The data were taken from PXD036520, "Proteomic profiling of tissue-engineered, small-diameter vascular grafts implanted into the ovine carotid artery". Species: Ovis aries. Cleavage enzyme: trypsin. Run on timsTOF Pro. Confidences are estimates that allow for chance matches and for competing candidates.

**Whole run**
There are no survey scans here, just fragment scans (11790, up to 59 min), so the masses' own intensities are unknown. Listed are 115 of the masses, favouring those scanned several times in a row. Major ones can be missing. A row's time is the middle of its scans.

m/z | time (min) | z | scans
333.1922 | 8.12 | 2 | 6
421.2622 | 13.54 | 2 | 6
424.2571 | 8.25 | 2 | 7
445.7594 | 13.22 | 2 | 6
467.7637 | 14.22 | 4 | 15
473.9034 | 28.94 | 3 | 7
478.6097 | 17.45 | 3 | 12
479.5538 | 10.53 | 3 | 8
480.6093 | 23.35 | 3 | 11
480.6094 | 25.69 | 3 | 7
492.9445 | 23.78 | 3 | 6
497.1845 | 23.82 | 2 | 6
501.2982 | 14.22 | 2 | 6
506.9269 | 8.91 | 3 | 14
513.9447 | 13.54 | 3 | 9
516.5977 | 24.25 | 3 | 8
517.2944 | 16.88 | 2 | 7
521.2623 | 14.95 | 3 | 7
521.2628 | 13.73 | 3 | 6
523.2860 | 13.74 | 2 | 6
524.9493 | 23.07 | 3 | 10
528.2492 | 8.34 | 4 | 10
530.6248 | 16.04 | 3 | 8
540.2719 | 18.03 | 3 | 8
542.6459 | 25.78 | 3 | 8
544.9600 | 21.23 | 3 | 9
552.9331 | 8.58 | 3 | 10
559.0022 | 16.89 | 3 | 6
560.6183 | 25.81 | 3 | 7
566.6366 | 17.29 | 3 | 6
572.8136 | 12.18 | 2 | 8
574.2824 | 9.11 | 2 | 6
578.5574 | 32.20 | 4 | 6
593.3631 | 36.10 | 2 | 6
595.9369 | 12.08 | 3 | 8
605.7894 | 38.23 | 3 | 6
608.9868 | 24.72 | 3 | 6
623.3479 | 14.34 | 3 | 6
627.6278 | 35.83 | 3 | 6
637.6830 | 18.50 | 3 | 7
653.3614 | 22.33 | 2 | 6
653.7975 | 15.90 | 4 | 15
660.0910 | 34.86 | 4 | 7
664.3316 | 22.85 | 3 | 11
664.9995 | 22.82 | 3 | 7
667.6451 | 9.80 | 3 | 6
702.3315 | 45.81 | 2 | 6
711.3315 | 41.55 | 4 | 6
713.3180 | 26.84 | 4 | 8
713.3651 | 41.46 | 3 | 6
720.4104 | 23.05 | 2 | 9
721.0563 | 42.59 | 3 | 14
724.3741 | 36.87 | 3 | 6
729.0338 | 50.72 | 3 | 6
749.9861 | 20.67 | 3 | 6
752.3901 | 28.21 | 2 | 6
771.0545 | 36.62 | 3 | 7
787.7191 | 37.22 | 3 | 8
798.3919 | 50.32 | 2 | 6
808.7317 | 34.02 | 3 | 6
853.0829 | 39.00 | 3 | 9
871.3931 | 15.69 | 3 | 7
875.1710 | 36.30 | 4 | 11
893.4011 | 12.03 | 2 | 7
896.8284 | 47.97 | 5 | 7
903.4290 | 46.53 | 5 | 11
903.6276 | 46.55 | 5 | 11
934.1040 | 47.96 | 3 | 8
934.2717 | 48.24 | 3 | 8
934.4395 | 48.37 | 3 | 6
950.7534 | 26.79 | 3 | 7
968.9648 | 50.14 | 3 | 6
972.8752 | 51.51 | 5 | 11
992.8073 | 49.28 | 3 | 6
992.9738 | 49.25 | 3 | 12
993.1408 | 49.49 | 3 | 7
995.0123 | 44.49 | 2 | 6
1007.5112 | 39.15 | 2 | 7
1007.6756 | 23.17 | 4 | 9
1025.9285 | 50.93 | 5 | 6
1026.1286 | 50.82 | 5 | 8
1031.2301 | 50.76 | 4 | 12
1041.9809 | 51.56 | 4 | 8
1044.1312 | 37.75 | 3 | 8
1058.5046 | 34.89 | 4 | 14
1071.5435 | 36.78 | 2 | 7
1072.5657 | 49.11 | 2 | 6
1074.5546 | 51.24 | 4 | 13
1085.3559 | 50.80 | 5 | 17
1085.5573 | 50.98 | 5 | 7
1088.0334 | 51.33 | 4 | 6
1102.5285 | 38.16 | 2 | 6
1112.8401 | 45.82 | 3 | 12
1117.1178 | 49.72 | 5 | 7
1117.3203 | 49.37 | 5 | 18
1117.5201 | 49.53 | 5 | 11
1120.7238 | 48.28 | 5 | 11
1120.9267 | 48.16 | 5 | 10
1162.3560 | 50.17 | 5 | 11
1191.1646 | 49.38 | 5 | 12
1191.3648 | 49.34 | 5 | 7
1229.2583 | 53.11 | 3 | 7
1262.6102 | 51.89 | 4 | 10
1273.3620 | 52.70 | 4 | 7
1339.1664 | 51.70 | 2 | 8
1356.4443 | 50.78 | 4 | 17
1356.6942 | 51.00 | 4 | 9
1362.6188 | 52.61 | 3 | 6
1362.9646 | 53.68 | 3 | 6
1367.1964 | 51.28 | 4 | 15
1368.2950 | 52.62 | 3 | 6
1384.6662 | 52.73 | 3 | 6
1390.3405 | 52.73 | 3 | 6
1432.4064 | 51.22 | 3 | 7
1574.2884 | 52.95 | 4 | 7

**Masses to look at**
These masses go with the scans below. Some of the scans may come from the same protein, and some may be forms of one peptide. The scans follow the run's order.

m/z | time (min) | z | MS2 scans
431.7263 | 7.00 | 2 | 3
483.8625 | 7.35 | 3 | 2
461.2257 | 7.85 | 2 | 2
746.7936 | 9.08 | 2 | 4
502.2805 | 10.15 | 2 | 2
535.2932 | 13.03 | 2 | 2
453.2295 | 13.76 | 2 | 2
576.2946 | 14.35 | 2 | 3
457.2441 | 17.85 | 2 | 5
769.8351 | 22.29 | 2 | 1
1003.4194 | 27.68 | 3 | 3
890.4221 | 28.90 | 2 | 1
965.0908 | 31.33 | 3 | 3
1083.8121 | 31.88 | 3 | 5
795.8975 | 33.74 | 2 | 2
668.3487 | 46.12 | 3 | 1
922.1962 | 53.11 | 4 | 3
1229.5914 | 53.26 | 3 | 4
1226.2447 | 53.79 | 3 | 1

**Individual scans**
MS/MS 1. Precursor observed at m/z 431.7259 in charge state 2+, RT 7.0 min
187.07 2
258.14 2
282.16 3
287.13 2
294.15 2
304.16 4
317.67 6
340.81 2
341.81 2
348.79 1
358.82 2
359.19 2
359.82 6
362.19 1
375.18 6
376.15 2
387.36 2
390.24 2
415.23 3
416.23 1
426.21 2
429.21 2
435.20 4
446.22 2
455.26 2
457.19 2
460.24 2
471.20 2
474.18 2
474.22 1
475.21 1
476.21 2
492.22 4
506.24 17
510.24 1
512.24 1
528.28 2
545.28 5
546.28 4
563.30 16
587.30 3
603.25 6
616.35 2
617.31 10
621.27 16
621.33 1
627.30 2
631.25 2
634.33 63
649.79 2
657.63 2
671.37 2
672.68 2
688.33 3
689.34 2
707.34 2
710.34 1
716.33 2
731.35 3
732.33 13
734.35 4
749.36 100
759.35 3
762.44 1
Matched peaks:
563.30	y4
282.16	y4++
634.33	y5 +A
317.67	y5++
749.36	y6 +D
375.18	y6++
587.30	b5
716.33	b6 +E
258.14	y2-H2O
415.23	y3-NH3
545.28	y4-H2O
546.28	y4-NH3
617.31	y5-NH3
731.35	y6-H2O
732.33	y6-NH3
187.07	int. DA
359.19	int. AMR
Hits:
#1 IDAMREK (prob. 0.98)

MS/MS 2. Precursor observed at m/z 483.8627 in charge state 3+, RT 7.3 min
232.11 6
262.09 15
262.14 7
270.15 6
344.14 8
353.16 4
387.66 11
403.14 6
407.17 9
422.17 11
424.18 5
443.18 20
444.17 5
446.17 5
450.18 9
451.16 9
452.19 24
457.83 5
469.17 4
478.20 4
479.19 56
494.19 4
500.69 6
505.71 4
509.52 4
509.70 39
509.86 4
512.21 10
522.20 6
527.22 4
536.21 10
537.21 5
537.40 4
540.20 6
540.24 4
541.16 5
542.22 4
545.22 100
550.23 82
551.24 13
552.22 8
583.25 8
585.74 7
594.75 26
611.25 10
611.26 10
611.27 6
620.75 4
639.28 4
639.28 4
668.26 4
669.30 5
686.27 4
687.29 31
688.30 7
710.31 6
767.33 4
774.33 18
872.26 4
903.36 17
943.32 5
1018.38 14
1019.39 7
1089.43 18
Matched peaks:
262.14	y2 +DK
422.17	y3 +C(+57.02)
479.19	y4 +G
550.23	y5 +A
687.29	y6 +H
774.33	y7 +S
387.66	y7++
903.36	y8 +E
452.19	y8++
1018.38	y9 +D
509.70	y9++
1089.43	y10 +A
545.22	y10++
594.75	y11++ +V
450.18	y12+++ +C(+57.02)
262.09	b2 +TC(+57.02)
443.18	y8-H2O++
500.69	y9-H2O++
536.21	y10-H2O++
585.74	y11-H2O++
505.71	b10-H2O++
403.14	int. ADES
446.17	int. C(+57.02)VAD
469.17	int. DESH
Hits:
#1 TC(+57.02)VADESHAGC(+57.02)DK (prob. 0.99)

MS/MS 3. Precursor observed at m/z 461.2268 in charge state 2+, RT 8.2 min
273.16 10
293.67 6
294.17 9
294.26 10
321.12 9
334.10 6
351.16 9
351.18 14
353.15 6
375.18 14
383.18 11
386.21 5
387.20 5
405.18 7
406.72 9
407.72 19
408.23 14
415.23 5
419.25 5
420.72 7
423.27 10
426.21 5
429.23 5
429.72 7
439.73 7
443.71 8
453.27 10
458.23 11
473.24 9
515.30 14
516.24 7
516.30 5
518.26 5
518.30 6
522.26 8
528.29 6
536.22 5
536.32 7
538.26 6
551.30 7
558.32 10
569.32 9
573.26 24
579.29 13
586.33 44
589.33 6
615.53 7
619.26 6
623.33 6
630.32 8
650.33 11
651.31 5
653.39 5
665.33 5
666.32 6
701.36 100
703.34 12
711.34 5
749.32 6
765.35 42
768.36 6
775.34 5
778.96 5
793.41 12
Matched peaks:
579.29	y4
650.33	y5 +A
765.35	y6 +D
383.18	y6++
775.34	b6
415.23	y3-NH3
701.36	y6-CH4SO
351.18	y6-CH4SO++
711.34	b6-CH4SO
Hits:
#1 (+43.01)-IDAM(+15.99)REK (prob. 0.40)

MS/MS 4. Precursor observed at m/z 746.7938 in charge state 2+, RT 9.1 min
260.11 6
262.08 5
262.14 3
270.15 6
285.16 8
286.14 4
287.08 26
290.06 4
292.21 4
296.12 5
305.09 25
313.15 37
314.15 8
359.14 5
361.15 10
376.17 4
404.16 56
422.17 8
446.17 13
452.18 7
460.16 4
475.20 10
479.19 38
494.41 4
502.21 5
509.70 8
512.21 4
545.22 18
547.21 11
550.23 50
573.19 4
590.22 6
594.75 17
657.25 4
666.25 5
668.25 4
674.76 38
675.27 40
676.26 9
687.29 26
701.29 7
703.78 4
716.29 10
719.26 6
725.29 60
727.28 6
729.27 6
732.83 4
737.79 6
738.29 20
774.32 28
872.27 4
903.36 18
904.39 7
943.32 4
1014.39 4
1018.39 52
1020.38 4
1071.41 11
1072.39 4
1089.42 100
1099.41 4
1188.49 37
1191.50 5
Compared with scan 2, the neutral mass is about 43.01 Da heavier. The peaks in common include that scan's y7, y8, y8++, y9, y9++, y10, y10++ and y11++. Shifted by that mass: scan 2's b2 to 305.09.
Matched peaks:
262.14	y2 +DK
422.17	y3 +C(+57.02)
479.19	y4 +G
550.23	y5 +A
687.29	y6 +H
774.32	y7 +S
903.36	y8 +E
452.18	y8++
1018.39	y9 +D
509.70	y9++
1089.42	y10 +A
545.22	y10++
1188.49	y11 +V
594.75	y11++
674.76	y12++ +C(+57.02)
305.09	b2 +(+43.01)-TC(+57.02)
404.16	b3 +V
475.20	b4 +A
590.22	b5 +D
719.26	b6 +E
1014.39	b9 +SHA
1071.41	b10 +G
1072.39	y10-NH3
666.25	y12-NH3++
287.08	b2-H2O
376.17	a3
737.79	prec-H2O++
738.29	prec-NH3++
260.11	int. C(+57.02)V
286.14	int. VAD
446.17	int. C(+57.02)VAD
675.27	y12++ isotope
Hits:
#1 (+43.01)-TC(+57.02)VADESHAGC(+57.02)DK (prob. 0.90)

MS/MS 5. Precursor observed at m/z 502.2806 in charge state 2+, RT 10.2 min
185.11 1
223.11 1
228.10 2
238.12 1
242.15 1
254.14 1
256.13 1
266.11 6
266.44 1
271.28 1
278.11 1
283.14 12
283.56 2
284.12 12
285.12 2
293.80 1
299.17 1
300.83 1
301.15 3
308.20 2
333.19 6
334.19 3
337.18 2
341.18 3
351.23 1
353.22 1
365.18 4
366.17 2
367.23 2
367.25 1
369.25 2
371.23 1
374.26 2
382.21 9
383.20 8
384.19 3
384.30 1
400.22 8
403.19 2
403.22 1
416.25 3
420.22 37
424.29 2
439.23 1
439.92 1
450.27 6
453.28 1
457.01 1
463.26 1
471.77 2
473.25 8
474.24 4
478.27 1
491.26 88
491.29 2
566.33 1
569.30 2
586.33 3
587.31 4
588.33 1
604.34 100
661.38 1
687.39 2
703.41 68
Matched peaks:
333.19	y3 +SAR
420.22	y4 +S
491.26	y5 +A
604.34	y6 +L
703.41	y7 +V
416.25	y8++ +K
301.15	b2 +(+43.01)-EK
400.22	b3 +V
403.19	y4-NH3
473.25	y5-H2O
474.24	y5-NH3
586.33	y6-H2O
587.31	y6-NH3
283.14	b2-H2O
284.12	b2-NH3
382.21	b3-H2O
566.33	b5-H2O
371.23	int. VLAS
Hits:
#1 (+43.01)-EKVLASSAR (prob. 0.75)
#2 EK(+43.01)VLASSAR (prob. 0.15)

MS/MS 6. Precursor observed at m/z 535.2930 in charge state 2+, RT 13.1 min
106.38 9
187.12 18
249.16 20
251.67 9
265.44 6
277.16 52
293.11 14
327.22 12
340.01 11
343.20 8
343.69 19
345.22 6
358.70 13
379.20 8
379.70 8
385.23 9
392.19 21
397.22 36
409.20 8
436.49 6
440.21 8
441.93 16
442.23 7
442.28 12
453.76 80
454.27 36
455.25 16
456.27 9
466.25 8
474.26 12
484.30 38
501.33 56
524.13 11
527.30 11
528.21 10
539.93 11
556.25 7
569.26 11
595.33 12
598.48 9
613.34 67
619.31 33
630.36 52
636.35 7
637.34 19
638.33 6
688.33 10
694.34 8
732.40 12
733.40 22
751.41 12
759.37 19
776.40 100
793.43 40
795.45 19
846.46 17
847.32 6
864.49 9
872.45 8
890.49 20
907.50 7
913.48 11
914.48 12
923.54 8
Matched peaks:
501.33	y4
630.36	y5 +E
793.43	y6 +Y
397.22	y6++
453.76	y7++ +L
277.16	b2 +YL
440.21	b3 +Y
569.26	b4 +E
385.23	y3-NH3
484.30	y4-NH3
613.34	y5-NH3
776.40	y6-NH3
249.16	a2
Hits:
#1 YLYEVARR (prob. 0.95)

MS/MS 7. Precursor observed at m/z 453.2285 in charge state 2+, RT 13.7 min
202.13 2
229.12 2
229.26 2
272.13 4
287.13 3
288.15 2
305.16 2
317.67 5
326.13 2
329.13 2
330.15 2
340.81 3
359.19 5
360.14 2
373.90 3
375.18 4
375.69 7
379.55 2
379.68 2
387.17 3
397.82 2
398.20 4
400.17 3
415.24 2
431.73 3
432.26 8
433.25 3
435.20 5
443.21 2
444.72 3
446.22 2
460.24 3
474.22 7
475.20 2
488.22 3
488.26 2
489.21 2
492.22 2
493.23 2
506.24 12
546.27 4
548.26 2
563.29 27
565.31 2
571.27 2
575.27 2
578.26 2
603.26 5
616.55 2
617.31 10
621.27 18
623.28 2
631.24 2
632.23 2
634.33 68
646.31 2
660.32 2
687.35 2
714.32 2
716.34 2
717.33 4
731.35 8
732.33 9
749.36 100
Compared with scan 1, this peptide measures about 43.01 Da heavier. Recurring here: that scan's y4, y5, y5++, y6 and y6++.
Matched peaks:
563.29	y4
634.33	y5 +A
317.67	y5++
749.36	y6 +D
375.18	y6++
272.13	b2 +(+43.01)-ID
546.27	y4-NH3
617.31	y5-NH3
731.35	y6-H2O
732.33	y6-NH3
444.72	prec-NH3++
288.15	int. MR
359.19	int. AMR
Hits:
#1 (+43.01)-IDAMREK (prob. 0.85)

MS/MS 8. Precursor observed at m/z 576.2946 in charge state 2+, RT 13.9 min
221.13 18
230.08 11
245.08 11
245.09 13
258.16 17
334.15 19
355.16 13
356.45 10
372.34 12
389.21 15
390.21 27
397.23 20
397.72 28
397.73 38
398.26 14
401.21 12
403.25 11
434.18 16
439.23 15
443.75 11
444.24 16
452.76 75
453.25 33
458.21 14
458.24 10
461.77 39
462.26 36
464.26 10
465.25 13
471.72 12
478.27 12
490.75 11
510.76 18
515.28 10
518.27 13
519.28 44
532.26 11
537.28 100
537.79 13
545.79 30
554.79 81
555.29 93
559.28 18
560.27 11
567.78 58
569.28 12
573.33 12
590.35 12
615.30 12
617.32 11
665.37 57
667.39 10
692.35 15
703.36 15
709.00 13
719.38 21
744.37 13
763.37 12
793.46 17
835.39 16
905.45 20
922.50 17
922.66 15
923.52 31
Matched peaks:
390.21	y3 +WGK
537.28	y4 +F
665.37	y5 +K
793.46	y6 +K
397.23	y6++
922.50	y7 +E
519.28	y8++ +D
230.08	b2 +(+43.01)-AD
615.30	b5 +EKK
452.76	y7-H2O++
453.25	y7-NH3++
510.76	y8-NH3++
744.37	b6-H2O
567.78	prec-NH3++
Hits:
#1 (+43.01)-ADEKKFWGK (prob. 0.70)

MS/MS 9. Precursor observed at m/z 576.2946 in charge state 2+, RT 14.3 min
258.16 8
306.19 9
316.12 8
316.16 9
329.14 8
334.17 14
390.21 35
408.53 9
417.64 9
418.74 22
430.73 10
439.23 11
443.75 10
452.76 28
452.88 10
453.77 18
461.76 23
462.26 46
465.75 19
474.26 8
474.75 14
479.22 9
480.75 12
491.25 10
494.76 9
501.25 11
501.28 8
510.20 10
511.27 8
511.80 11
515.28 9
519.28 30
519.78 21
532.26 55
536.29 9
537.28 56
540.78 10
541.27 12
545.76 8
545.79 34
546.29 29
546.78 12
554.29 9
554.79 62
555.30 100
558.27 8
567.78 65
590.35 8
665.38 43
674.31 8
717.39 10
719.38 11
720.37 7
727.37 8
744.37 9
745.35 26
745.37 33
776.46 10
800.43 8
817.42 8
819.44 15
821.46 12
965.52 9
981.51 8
Matched peaks:
390.21	y3 +WGK
537.28	y4 +F
665.38	y5 +K
418.74	y6++ +K(+43.01)
965.52	y7 +E
540.78	y8++ +D
819.44	y6-NH3
474.26	y7-H2O++
474.75	y7-NH3++
532.26	y8-NH3++
744.37	b6-H2O
745.35	b6-NH3
567.78	prec-NH3++
Hits:
#1 ADEK(+43.01)KFWGK (prob. 0.85)

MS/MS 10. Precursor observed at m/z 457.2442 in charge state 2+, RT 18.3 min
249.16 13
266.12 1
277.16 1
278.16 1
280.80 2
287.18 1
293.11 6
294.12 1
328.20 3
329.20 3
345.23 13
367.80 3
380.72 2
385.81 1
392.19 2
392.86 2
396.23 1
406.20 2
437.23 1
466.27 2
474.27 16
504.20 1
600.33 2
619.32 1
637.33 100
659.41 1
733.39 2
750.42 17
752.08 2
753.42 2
Against scan 6, this peptide measures about 156.10 Da lighter. Recurring here: that scan's b2. Moved by the same mass: that scan's y4 to 345.23 (y3 here), y5 to 474.27 (y4 here), y6 to 637.33 (y5 here).
Matched peaks:
345.23	y3 +VAR
474.27	y4 +E
637.33	y5 +Y
750.42	y6 +L
277.16	b2 +YL
328.20	y3-NH3
619.32	y5-H2O
733.39	y6-NH3
249.16	a2
406.20	int. LYE
Hits:
#1 YLYEVAR (prob. 0.99)

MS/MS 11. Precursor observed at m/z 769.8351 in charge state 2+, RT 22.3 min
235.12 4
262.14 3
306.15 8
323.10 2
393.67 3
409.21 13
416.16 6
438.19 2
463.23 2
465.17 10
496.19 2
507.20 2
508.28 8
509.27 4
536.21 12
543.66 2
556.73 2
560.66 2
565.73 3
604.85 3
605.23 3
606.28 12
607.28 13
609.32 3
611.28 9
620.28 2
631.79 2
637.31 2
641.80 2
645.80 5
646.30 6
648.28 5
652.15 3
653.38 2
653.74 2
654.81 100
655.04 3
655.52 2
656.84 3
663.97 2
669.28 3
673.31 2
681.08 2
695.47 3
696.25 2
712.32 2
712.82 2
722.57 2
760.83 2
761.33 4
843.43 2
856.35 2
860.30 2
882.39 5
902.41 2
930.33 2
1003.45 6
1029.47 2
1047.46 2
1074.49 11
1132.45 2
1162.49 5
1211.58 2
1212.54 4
Matched peaks:
262.14	y2 +DK
409.21	y3 +F
508.28	y4 +V
609.32	y5 +T
843.43	y7 +YA
1003.45	y8 +C(+57.02)
1074.49	y9 +A
606.28	y10++ +H
654.81	y11++ +P
712.32	y12++ +D
465.17	b4
536.21	b5 +A
696.25	b6 +C(+57.02)
930.33	b8 +YA
565.73	b10++ +TV
645.80	y11-H2O++
646.30	y11-NH3++
507.20	b9-H2O++
556.73	b10-H2O++
760.83	prec-H2O++
761.33	prec-NH3++
235.12	int. PH
306.15	int. PHA
496.19	int. C(+57.02)YAT
712.82	y12++ isotope
Hits:
#1 DDPHAC(+57.02)YATVFDK (prob. 0.99)

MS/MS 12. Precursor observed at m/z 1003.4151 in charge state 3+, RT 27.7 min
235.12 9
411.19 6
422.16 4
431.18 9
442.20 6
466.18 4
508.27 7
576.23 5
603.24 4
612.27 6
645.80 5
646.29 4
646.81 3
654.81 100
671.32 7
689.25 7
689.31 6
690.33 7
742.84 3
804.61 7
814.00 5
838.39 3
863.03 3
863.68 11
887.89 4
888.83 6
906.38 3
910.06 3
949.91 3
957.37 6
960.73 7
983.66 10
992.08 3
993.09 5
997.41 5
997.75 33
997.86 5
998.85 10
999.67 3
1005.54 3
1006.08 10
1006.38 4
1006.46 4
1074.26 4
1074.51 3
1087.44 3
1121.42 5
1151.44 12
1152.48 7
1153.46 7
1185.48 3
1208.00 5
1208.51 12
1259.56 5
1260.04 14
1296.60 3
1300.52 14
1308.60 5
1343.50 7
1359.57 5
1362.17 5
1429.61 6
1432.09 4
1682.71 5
Relative to scan 11, this peptide measures about 1469.57 Da heavier. Shared peaks include that scan's y4 and y11++. Moved by the same mass, divided by the ion's charge: that scan's b10++ to 1300.52 (b22++ here).
Matched peaks:
508.27	y4
1308.60	y11
654.81	y11++
1208.00	y20++
422.16	b3 +EYE
1300.52	b22++
645.80	y11-H2O++
646.29	y11-NH3++
576.23	b5-H2O
689.31	b6-H2O
997.41	prec-H2O+++
997.75	prec-NH3+++
466.18	int. PHAC(+57.02)
1208.51	y20++ isotope
Hits:
#1 EYEATLEDC(+57.02)C(+57.02)AKDDPHAC(+57.02)YATVFDK (prob. 0.90)

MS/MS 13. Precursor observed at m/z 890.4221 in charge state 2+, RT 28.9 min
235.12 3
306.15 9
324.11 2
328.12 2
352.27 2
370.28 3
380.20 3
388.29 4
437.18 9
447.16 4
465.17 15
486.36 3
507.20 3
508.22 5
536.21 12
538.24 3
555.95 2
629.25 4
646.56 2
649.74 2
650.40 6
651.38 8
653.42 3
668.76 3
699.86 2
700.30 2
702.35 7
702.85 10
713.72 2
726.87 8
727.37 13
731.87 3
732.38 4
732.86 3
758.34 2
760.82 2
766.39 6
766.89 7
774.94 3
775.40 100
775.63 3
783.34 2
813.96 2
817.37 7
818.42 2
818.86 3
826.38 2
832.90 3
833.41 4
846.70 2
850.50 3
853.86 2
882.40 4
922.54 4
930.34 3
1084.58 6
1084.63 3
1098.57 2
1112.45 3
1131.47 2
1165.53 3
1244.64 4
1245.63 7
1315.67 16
Compared with scan 11, the neutral mass is about 241.17 Da heavier. The peaks in common include that scan's b4, b5 and b8. Moved by the same mass, divided by the ion's charge: that scan's y5 to 850.50 (y7 here), y7 to 1084.58 (y9 here), y8 to 1244.64 (y10 here), y9 to 1315.67 (y11 here), y10++ to 726.87 (y12++ here).
Matched peaks:
388.29	y3 +KLK
650.40	y5 +FD
850.50	y7 +TV
1084.58	y9 +YA
1244.64	y10 +C(+57.02)
1315.67	y11 +A
726.87	y12++ +H
775.40	y13++ +P
832.90	y14++ +D
328.12	b3 +DDP
465.17	b4 +H
536.21	b5 +A
930.34	b8 +C(+57.02)YA
760.82	b13++
817.37	b14++ +L
370.28	y3-H2O
766.39	y13-H2O++
766.89	y13-NH3++
447.16	b4-H2O
507.20	b9-H2O++
1112.45	b10-H2O
437.18	a4
508.22	a5
235.12	int. PH
306.15	int. PHA
629.25	int. PHAC(+57.02)Y
727.37	y12++ isotope
833.41	y14++ isotope
Hits:
#1 DDPHAC(+57.02)YATVFDKLK (prob. 0.99)

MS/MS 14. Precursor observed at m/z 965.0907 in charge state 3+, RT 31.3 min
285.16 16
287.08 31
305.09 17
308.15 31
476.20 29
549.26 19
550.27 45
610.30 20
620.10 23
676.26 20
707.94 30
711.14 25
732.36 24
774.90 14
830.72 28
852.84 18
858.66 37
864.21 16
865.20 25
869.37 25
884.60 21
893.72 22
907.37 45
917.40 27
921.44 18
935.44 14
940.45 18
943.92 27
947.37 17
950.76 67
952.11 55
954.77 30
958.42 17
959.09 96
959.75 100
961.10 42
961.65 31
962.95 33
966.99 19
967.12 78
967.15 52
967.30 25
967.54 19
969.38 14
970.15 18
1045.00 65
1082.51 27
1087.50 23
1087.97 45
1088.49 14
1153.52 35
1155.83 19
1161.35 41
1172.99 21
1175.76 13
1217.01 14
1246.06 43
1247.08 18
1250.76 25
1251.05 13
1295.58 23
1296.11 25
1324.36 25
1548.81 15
Matched peaks:
549.26	y4
1082.51	y9
610.30	y10++ +H
940.45	y16++
305.09	b2 +(+43.01)-TC(+57.02)
1172.99	b21++
287.08	b2-H2O
959.09	prec-H2O+++
Hits:
#1 (+43.01)-TC(+57.02)VADESHAGC(+57.02)DKSLHTLFGDELC(+57.02)K (prob. 0.40)

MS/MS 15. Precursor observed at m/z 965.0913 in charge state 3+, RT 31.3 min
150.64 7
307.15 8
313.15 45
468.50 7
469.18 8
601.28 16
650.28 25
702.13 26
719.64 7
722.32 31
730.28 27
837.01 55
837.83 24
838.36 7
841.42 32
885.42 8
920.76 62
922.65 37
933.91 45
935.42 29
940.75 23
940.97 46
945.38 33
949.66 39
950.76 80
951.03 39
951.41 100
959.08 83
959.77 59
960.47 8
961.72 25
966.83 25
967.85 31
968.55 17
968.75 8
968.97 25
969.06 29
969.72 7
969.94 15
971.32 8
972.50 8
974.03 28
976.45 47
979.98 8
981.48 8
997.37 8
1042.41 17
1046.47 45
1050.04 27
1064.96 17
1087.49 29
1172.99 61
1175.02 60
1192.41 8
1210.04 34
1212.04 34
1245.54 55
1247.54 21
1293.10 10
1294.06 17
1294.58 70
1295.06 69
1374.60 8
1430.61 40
Matched peaks: no assignments
Hits: unidentified

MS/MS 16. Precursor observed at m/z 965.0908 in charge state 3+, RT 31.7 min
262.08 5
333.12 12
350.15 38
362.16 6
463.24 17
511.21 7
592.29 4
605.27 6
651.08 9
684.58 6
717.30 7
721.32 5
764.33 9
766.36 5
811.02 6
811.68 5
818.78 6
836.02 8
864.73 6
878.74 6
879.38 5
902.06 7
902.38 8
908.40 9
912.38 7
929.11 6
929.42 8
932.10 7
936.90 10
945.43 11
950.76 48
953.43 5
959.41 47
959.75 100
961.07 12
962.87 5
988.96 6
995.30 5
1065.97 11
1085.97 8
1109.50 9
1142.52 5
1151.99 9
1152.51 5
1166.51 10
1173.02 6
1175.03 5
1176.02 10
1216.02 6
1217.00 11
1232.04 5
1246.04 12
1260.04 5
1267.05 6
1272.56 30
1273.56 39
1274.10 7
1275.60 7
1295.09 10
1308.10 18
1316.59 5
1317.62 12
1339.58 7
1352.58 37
Matched peaks: no assignments
Hits: not identified

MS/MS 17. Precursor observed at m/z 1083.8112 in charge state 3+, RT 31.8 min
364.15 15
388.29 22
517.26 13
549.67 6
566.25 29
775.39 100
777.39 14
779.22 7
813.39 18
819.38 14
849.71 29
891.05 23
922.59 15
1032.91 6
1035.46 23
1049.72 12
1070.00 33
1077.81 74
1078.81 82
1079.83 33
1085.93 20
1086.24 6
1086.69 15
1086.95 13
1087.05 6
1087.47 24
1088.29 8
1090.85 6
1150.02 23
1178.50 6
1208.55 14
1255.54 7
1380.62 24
Matched peaks:
388.29	y3 +KLK
775.39	y13++
1070.00	y18++
1150.02	y19++ +C(+57.02)
1077.81	prec-H2O+++
364.15	int. YEA
Hits:
#1 EYEATLEDC(+57.02)C(+57.02)AKDDPHAC(+57.02)YATVFDKLK (prob. 0.60)

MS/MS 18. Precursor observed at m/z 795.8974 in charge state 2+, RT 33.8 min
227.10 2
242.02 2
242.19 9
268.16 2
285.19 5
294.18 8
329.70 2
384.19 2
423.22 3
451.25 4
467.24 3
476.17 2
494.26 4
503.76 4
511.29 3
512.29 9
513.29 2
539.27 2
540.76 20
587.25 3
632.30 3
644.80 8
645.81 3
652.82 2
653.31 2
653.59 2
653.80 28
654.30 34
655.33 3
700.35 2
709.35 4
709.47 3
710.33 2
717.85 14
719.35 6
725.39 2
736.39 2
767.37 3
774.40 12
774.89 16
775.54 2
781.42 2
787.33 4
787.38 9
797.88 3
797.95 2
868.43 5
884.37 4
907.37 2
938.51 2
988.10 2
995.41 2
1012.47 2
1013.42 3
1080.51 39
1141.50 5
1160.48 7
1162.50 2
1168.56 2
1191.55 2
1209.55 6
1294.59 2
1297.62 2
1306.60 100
Matched peaks:
294.18	y2 +FK
423.22	y3 +E
494.26	y4 +A
654.30	y5 +C(+57.02)
767.37	y6 +L
384.19	y6++
868.43	y7 +T
1080.51	y9 +PD
540.76	y9++
1209.55	y10 +E
1306.60	y11 +P
653.80	y11++
717.85	y12++ +K
285.19	b2 +(+43.01)-LK
511.29	b4 +PE
1168.56	b10
1297.62	b11 +E
1191.55	y10-H2O
644.80	y11-H2O++
709.35	y12-NH3++
268.16	b2-NH3
787.38	prec-NH3++
227.10	int. PE
653.31	int. PEPDTL
Hits:
#1 (+43.01)-LKPEPDTLC(+57.02)AEFK (prob. 0.85)

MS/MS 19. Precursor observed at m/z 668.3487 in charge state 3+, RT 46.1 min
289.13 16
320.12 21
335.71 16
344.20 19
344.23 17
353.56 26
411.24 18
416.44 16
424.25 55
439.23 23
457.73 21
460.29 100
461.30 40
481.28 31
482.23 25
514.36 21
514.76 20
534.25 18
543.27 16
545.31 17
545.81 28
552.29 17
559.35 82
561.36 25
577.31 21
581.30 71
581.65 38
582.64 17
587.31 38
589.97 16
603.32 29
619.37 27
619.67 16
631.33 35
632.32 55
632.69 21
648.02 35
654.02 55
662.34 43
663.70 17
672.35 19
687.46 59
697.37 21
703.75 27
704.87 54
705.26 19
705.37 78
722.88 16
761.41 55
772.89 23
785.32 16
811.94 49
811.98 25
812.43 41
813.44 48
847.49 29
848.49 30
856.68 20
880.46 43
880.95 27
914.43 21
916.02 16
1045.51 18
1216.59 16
Matched peaks:
460.29	y4
559.35	y5 +V
687.46	y6 +K
344.23	y6++
847.49	y7 +C(+57.02)
424.25	y7++
545.31	y9++ +EL
631.33	y11++ +GD
704.87	y12++ +F
761.41	y13++ +L
811.94	y14++ +T
880.46	y15++ +H
587.31	y15+++
482.23	b4
914.43	b8
457.73	b8++
335.71	y6-NH3++
577.31	b5-H2O
662.34	prec-H2O+++
320.12	int. FGD
705.37	y12++ isotope
Hits:
#1 (+43.01)-SLHTLFGDELC(+57.02)KVATLR (prob. 0.55)

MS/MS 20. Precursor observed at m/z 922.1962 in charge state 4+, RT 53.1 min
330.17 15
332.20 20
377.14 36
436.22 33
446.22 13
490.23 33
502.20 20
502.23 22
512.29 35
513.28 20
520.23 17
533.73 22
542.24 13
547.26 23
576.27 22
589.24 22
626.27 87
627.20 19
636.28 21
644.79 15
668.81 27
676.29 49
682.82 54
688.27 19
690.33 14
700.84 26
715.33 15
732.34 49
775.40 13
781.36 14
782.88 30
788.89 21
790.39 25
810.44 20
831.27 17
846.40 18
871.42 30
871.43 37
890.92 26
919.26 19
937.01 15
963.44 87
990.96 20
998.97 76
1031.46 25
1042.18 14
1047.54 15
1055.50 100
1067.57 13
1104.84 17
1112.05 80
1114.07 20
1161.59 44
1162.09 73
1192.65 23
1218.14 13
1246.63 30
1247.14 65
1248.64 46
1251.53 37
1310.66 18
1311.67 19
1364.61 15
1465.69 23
Matched peaks:
512.29	y4
871.43	y7 +PFD
436.22	y7++
1031.46	y8 +C(+57.02)
700.84	y11++ +LQQ
846.40	y13++ +QY
963.44	y15++ +FS
998.97	y16++ +A
1055.50	y17++ +I
1112.05	y18++ +L
1161.59	y19++ +V
1218.14	y20++ +L
1246.63	y21++ +G
1310.66	y22++ +Q
377.14	b3 +FND
490.23	b4 +L
547.26	b5 +G
676.29	b6 +E
1251.53	b11
1364.61	b12 +L
332.20	int. IAF
1162.09	y19++ isotope
1247.14	y21++ isotope
Hits:
#1 FNDLGEENFQGLVLIAFSQYLQQC(+57.02)PFDEHVK (prob. 0.99)

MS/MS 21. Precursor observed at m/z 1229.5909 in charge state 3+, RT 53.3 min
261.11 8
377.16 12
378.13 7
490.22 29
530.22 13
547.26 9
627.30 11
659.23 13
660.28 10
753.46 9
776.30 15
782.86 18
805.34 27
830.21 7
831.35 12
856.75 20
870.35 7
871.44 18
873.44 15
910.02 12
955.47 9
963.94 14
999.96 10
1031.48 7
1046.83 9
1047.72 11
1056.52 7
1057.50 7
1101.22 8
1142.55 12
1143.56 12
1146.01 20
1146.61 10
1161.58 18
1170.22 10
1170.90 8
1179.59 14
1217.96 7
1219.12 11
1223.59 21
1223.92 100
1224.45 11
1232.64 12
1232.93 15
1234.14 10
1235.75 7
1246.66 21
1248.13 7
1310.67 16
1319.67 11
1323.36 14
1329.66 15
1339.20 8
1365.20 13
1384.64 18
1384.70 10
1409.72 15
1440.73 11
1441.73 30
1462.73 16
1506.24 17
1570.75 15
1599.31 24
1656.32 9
Matched peaks:
627.30	y5
871.44	y7 +PF
1031.48	y8 +C(+57.02)
782.86	y12++
963.94	y15++ +FSQ
1384.70	y23++
1441.73	y24++ +N
1506.24	y25++ +E
1570.75	y26++ +E
1142.55	y29+++ +DLG
490.22	b4
547.26	b5 +G
805.34	b7 +EE
1384.64	y11-NH3
530.22	b5-NH3
1223.59	prec-H2O+++
1223.92	prec-NH3+++
Hits:
#1 FNDLGEENFQGLVLIAFSQYLQQ(+0.98)C(+57.02)PFDEHVK (prob. 0.20)
#2 FNDLGEENFQGLVLIAFSQYLQ(+0.98)QC(+57.02)PFDEHVK (prob. 0.20)
#3 FNDLGEEN(+0.98)FQGLVLIAFSQYLQQC(+57.02)PFDEHVK (prob. 0.20)
#4 FNDLGEENFQ(+0.98)GLVLIAFSQYLQQC(+57.02)PFDEHVK (prob. 0.05)

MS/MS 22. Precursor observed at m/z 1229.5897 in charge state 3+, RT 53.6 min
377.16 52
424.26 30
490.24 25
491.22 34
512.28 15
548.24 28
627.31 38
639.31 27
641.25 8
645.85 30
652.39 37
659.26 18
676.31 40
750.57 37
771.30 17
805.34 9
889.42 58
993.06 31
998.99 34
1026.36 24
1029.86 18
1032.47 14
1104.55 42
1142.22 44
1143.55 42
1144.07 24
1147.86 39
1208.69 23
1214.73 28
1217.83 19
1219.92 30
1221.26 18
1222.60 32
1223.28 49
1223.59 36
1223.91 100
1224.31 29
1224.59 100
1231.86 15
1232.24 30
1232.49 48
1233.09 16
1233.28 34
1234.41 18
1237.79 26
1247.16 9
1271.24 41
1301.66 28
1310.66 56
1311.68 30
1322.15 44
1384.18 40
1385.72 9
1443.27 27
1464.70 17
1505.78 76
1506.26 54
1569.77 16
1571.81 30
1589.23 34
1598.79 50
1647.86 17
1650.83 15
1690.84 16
Matched peaks:
512.28	y4
627.31	y5 +D
1310.66	y22++
1384.18	y23++ +F
1598.79	y27++
1142.22	y29+++ +DL
491.22	b4
548.24	b5 +G
1690.84	b15
1301.66	y22-H2O++
659.26	b6-H2O
1223.59	prec-H2O+++
1223.91	prec-NH3+++
Hits:
#1 FN(+0.98)DLGEENFQGLVLIAFSQYLQQC(+57.02)PFDEHVK (prob. 0.25)
#2 FNDLGEENFQGLVLIAFSQYLQQC(+57.02)PFDEHVK via the M+1 peak (prob. 0.15)
#3 FNDLGEEN(+0.98)FQGLVLIAFSQYLQQC(+57.02)PFDEHVK (prob. 0.15)

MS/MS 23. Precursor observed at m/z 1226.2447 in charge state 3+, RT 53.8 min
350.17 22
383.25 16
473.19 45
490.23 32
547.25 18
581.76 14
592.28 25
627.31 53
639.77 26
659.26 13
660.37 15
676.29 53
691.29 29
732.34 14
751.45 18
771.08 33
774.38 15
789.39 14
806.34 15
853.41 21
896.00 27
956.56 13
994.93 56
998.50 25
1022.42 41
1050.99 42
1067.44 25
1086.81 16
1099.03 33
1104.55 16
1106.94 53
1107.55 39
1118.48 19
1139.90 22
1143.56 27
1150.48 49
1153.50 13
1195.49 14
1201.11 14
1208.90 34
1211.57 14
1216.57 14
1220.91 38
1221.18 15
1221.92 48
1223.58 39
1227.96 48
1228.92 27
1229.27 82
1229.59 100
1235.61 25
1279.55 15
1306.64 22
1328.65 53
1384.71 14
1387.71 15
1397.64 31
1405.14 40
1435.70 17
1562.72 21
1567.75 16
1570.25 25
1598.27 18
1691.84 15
Matched peaks:
627.31	y5
774.38	y6 +F
1022.42	y8 +C(+47.98)P
1150.48	y9 +Q
639.77	y10++ +Q
1050.99	y17++
490.23	b4
547.25	b5 +G
676.29	b6 +E
853.41	y7-H2O
1099.03	y18-NH3++
473.19	b4-NH3
659.26	b6-NH3
Hits:
#1 FNDLGEENFQGLVLIAFSQYLQQC(+47.98)PFDEHVK (prob. 0.40)

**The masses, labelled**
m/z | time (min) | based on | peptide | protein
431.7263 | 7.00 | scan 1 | IDAMREK | ALB
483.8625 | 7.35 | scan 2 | TC(+57.02)VADESHAGC(+57.02)DK | ALB
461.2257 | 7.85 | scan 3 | (+43.01)-IDAM(+15.99)REK (only a guess) | ALB, if the peptide is right
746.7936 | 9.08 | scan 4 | (+43.01)-TC(+57.02)VADESHAGC(+57.02)DK | ALB
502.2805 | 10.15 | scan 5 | (+43.01)-EKVLASSAR (site uncertain) | ALB
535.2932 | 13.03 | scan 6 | YLYEVARR | ALB
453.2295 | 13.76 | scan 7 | (+43.01)-IDAMREK | ALB
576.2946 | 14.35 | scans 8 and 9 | ADEK(+43.01)KFWGK | ALB
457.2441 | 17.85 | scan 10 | YLYEVAR | ALB
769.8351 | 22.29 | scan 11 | DDPHAC(+57.02)YATVFDK | a variant or close relative of ALB
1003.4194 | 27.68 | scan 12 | EYEATLEDC(+57.02)C(+57.02)AKDDPHAC(+57.02)YATVFDK | a variant or close relative of ALB
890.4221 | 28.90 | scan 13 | DDPHAC(+57.02)YATVFDKLK | a variant or close relative of ALB
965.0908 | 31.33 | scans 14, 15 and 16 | (+43.01)-TC(+57.02)VADESHAGC(+57.02)DKSLHTLFGDELC(+57.02)K (only a guess) | ALB, if the peptide is right
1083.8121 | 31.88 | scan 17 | EYEATLEDC(+57.02)C(+57.02)AKDDPHAC(+57.02)YATVFDKLK (uncertain) | a variant or close relative of ALB, if the peptide is right
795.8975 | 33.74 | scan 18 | (+43.01)-LKPEPDTLC(+57.02)AEFK | ALB
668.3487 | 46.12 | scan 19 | (+43.01)-SLHTLFGDELC(+57.02)KVATLR (uncertain) | ALB, if the peptide is right
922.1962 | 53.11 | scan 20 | FNDLGEENFQGLVLIAFSQYLQQC(+57.02)PFDEHVK | ALB
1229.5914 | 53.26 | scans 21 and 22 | FN(+0.98)DLGEENFQGLVLIAFSQYLQQC(+57.02)PFDEHVK (only a guess) | ALB, if the peptide is right
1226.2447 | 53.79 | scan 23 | FNDLGEENFQGLVLIAFSQYLQQC(+47.98)PFDEHVK (only a guess) | ALB, if the peptide is right

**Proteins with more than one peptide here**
- Scans 1, 2, 4, 5, 6, 7, 9, 10, 11, 12, 13, 18 and 20: 11 peptides of Albumin (ALB, P14639) or of its close relatives. Scans 3, 8, 14, 17, 19, 21, 22 and 23 may belong here too.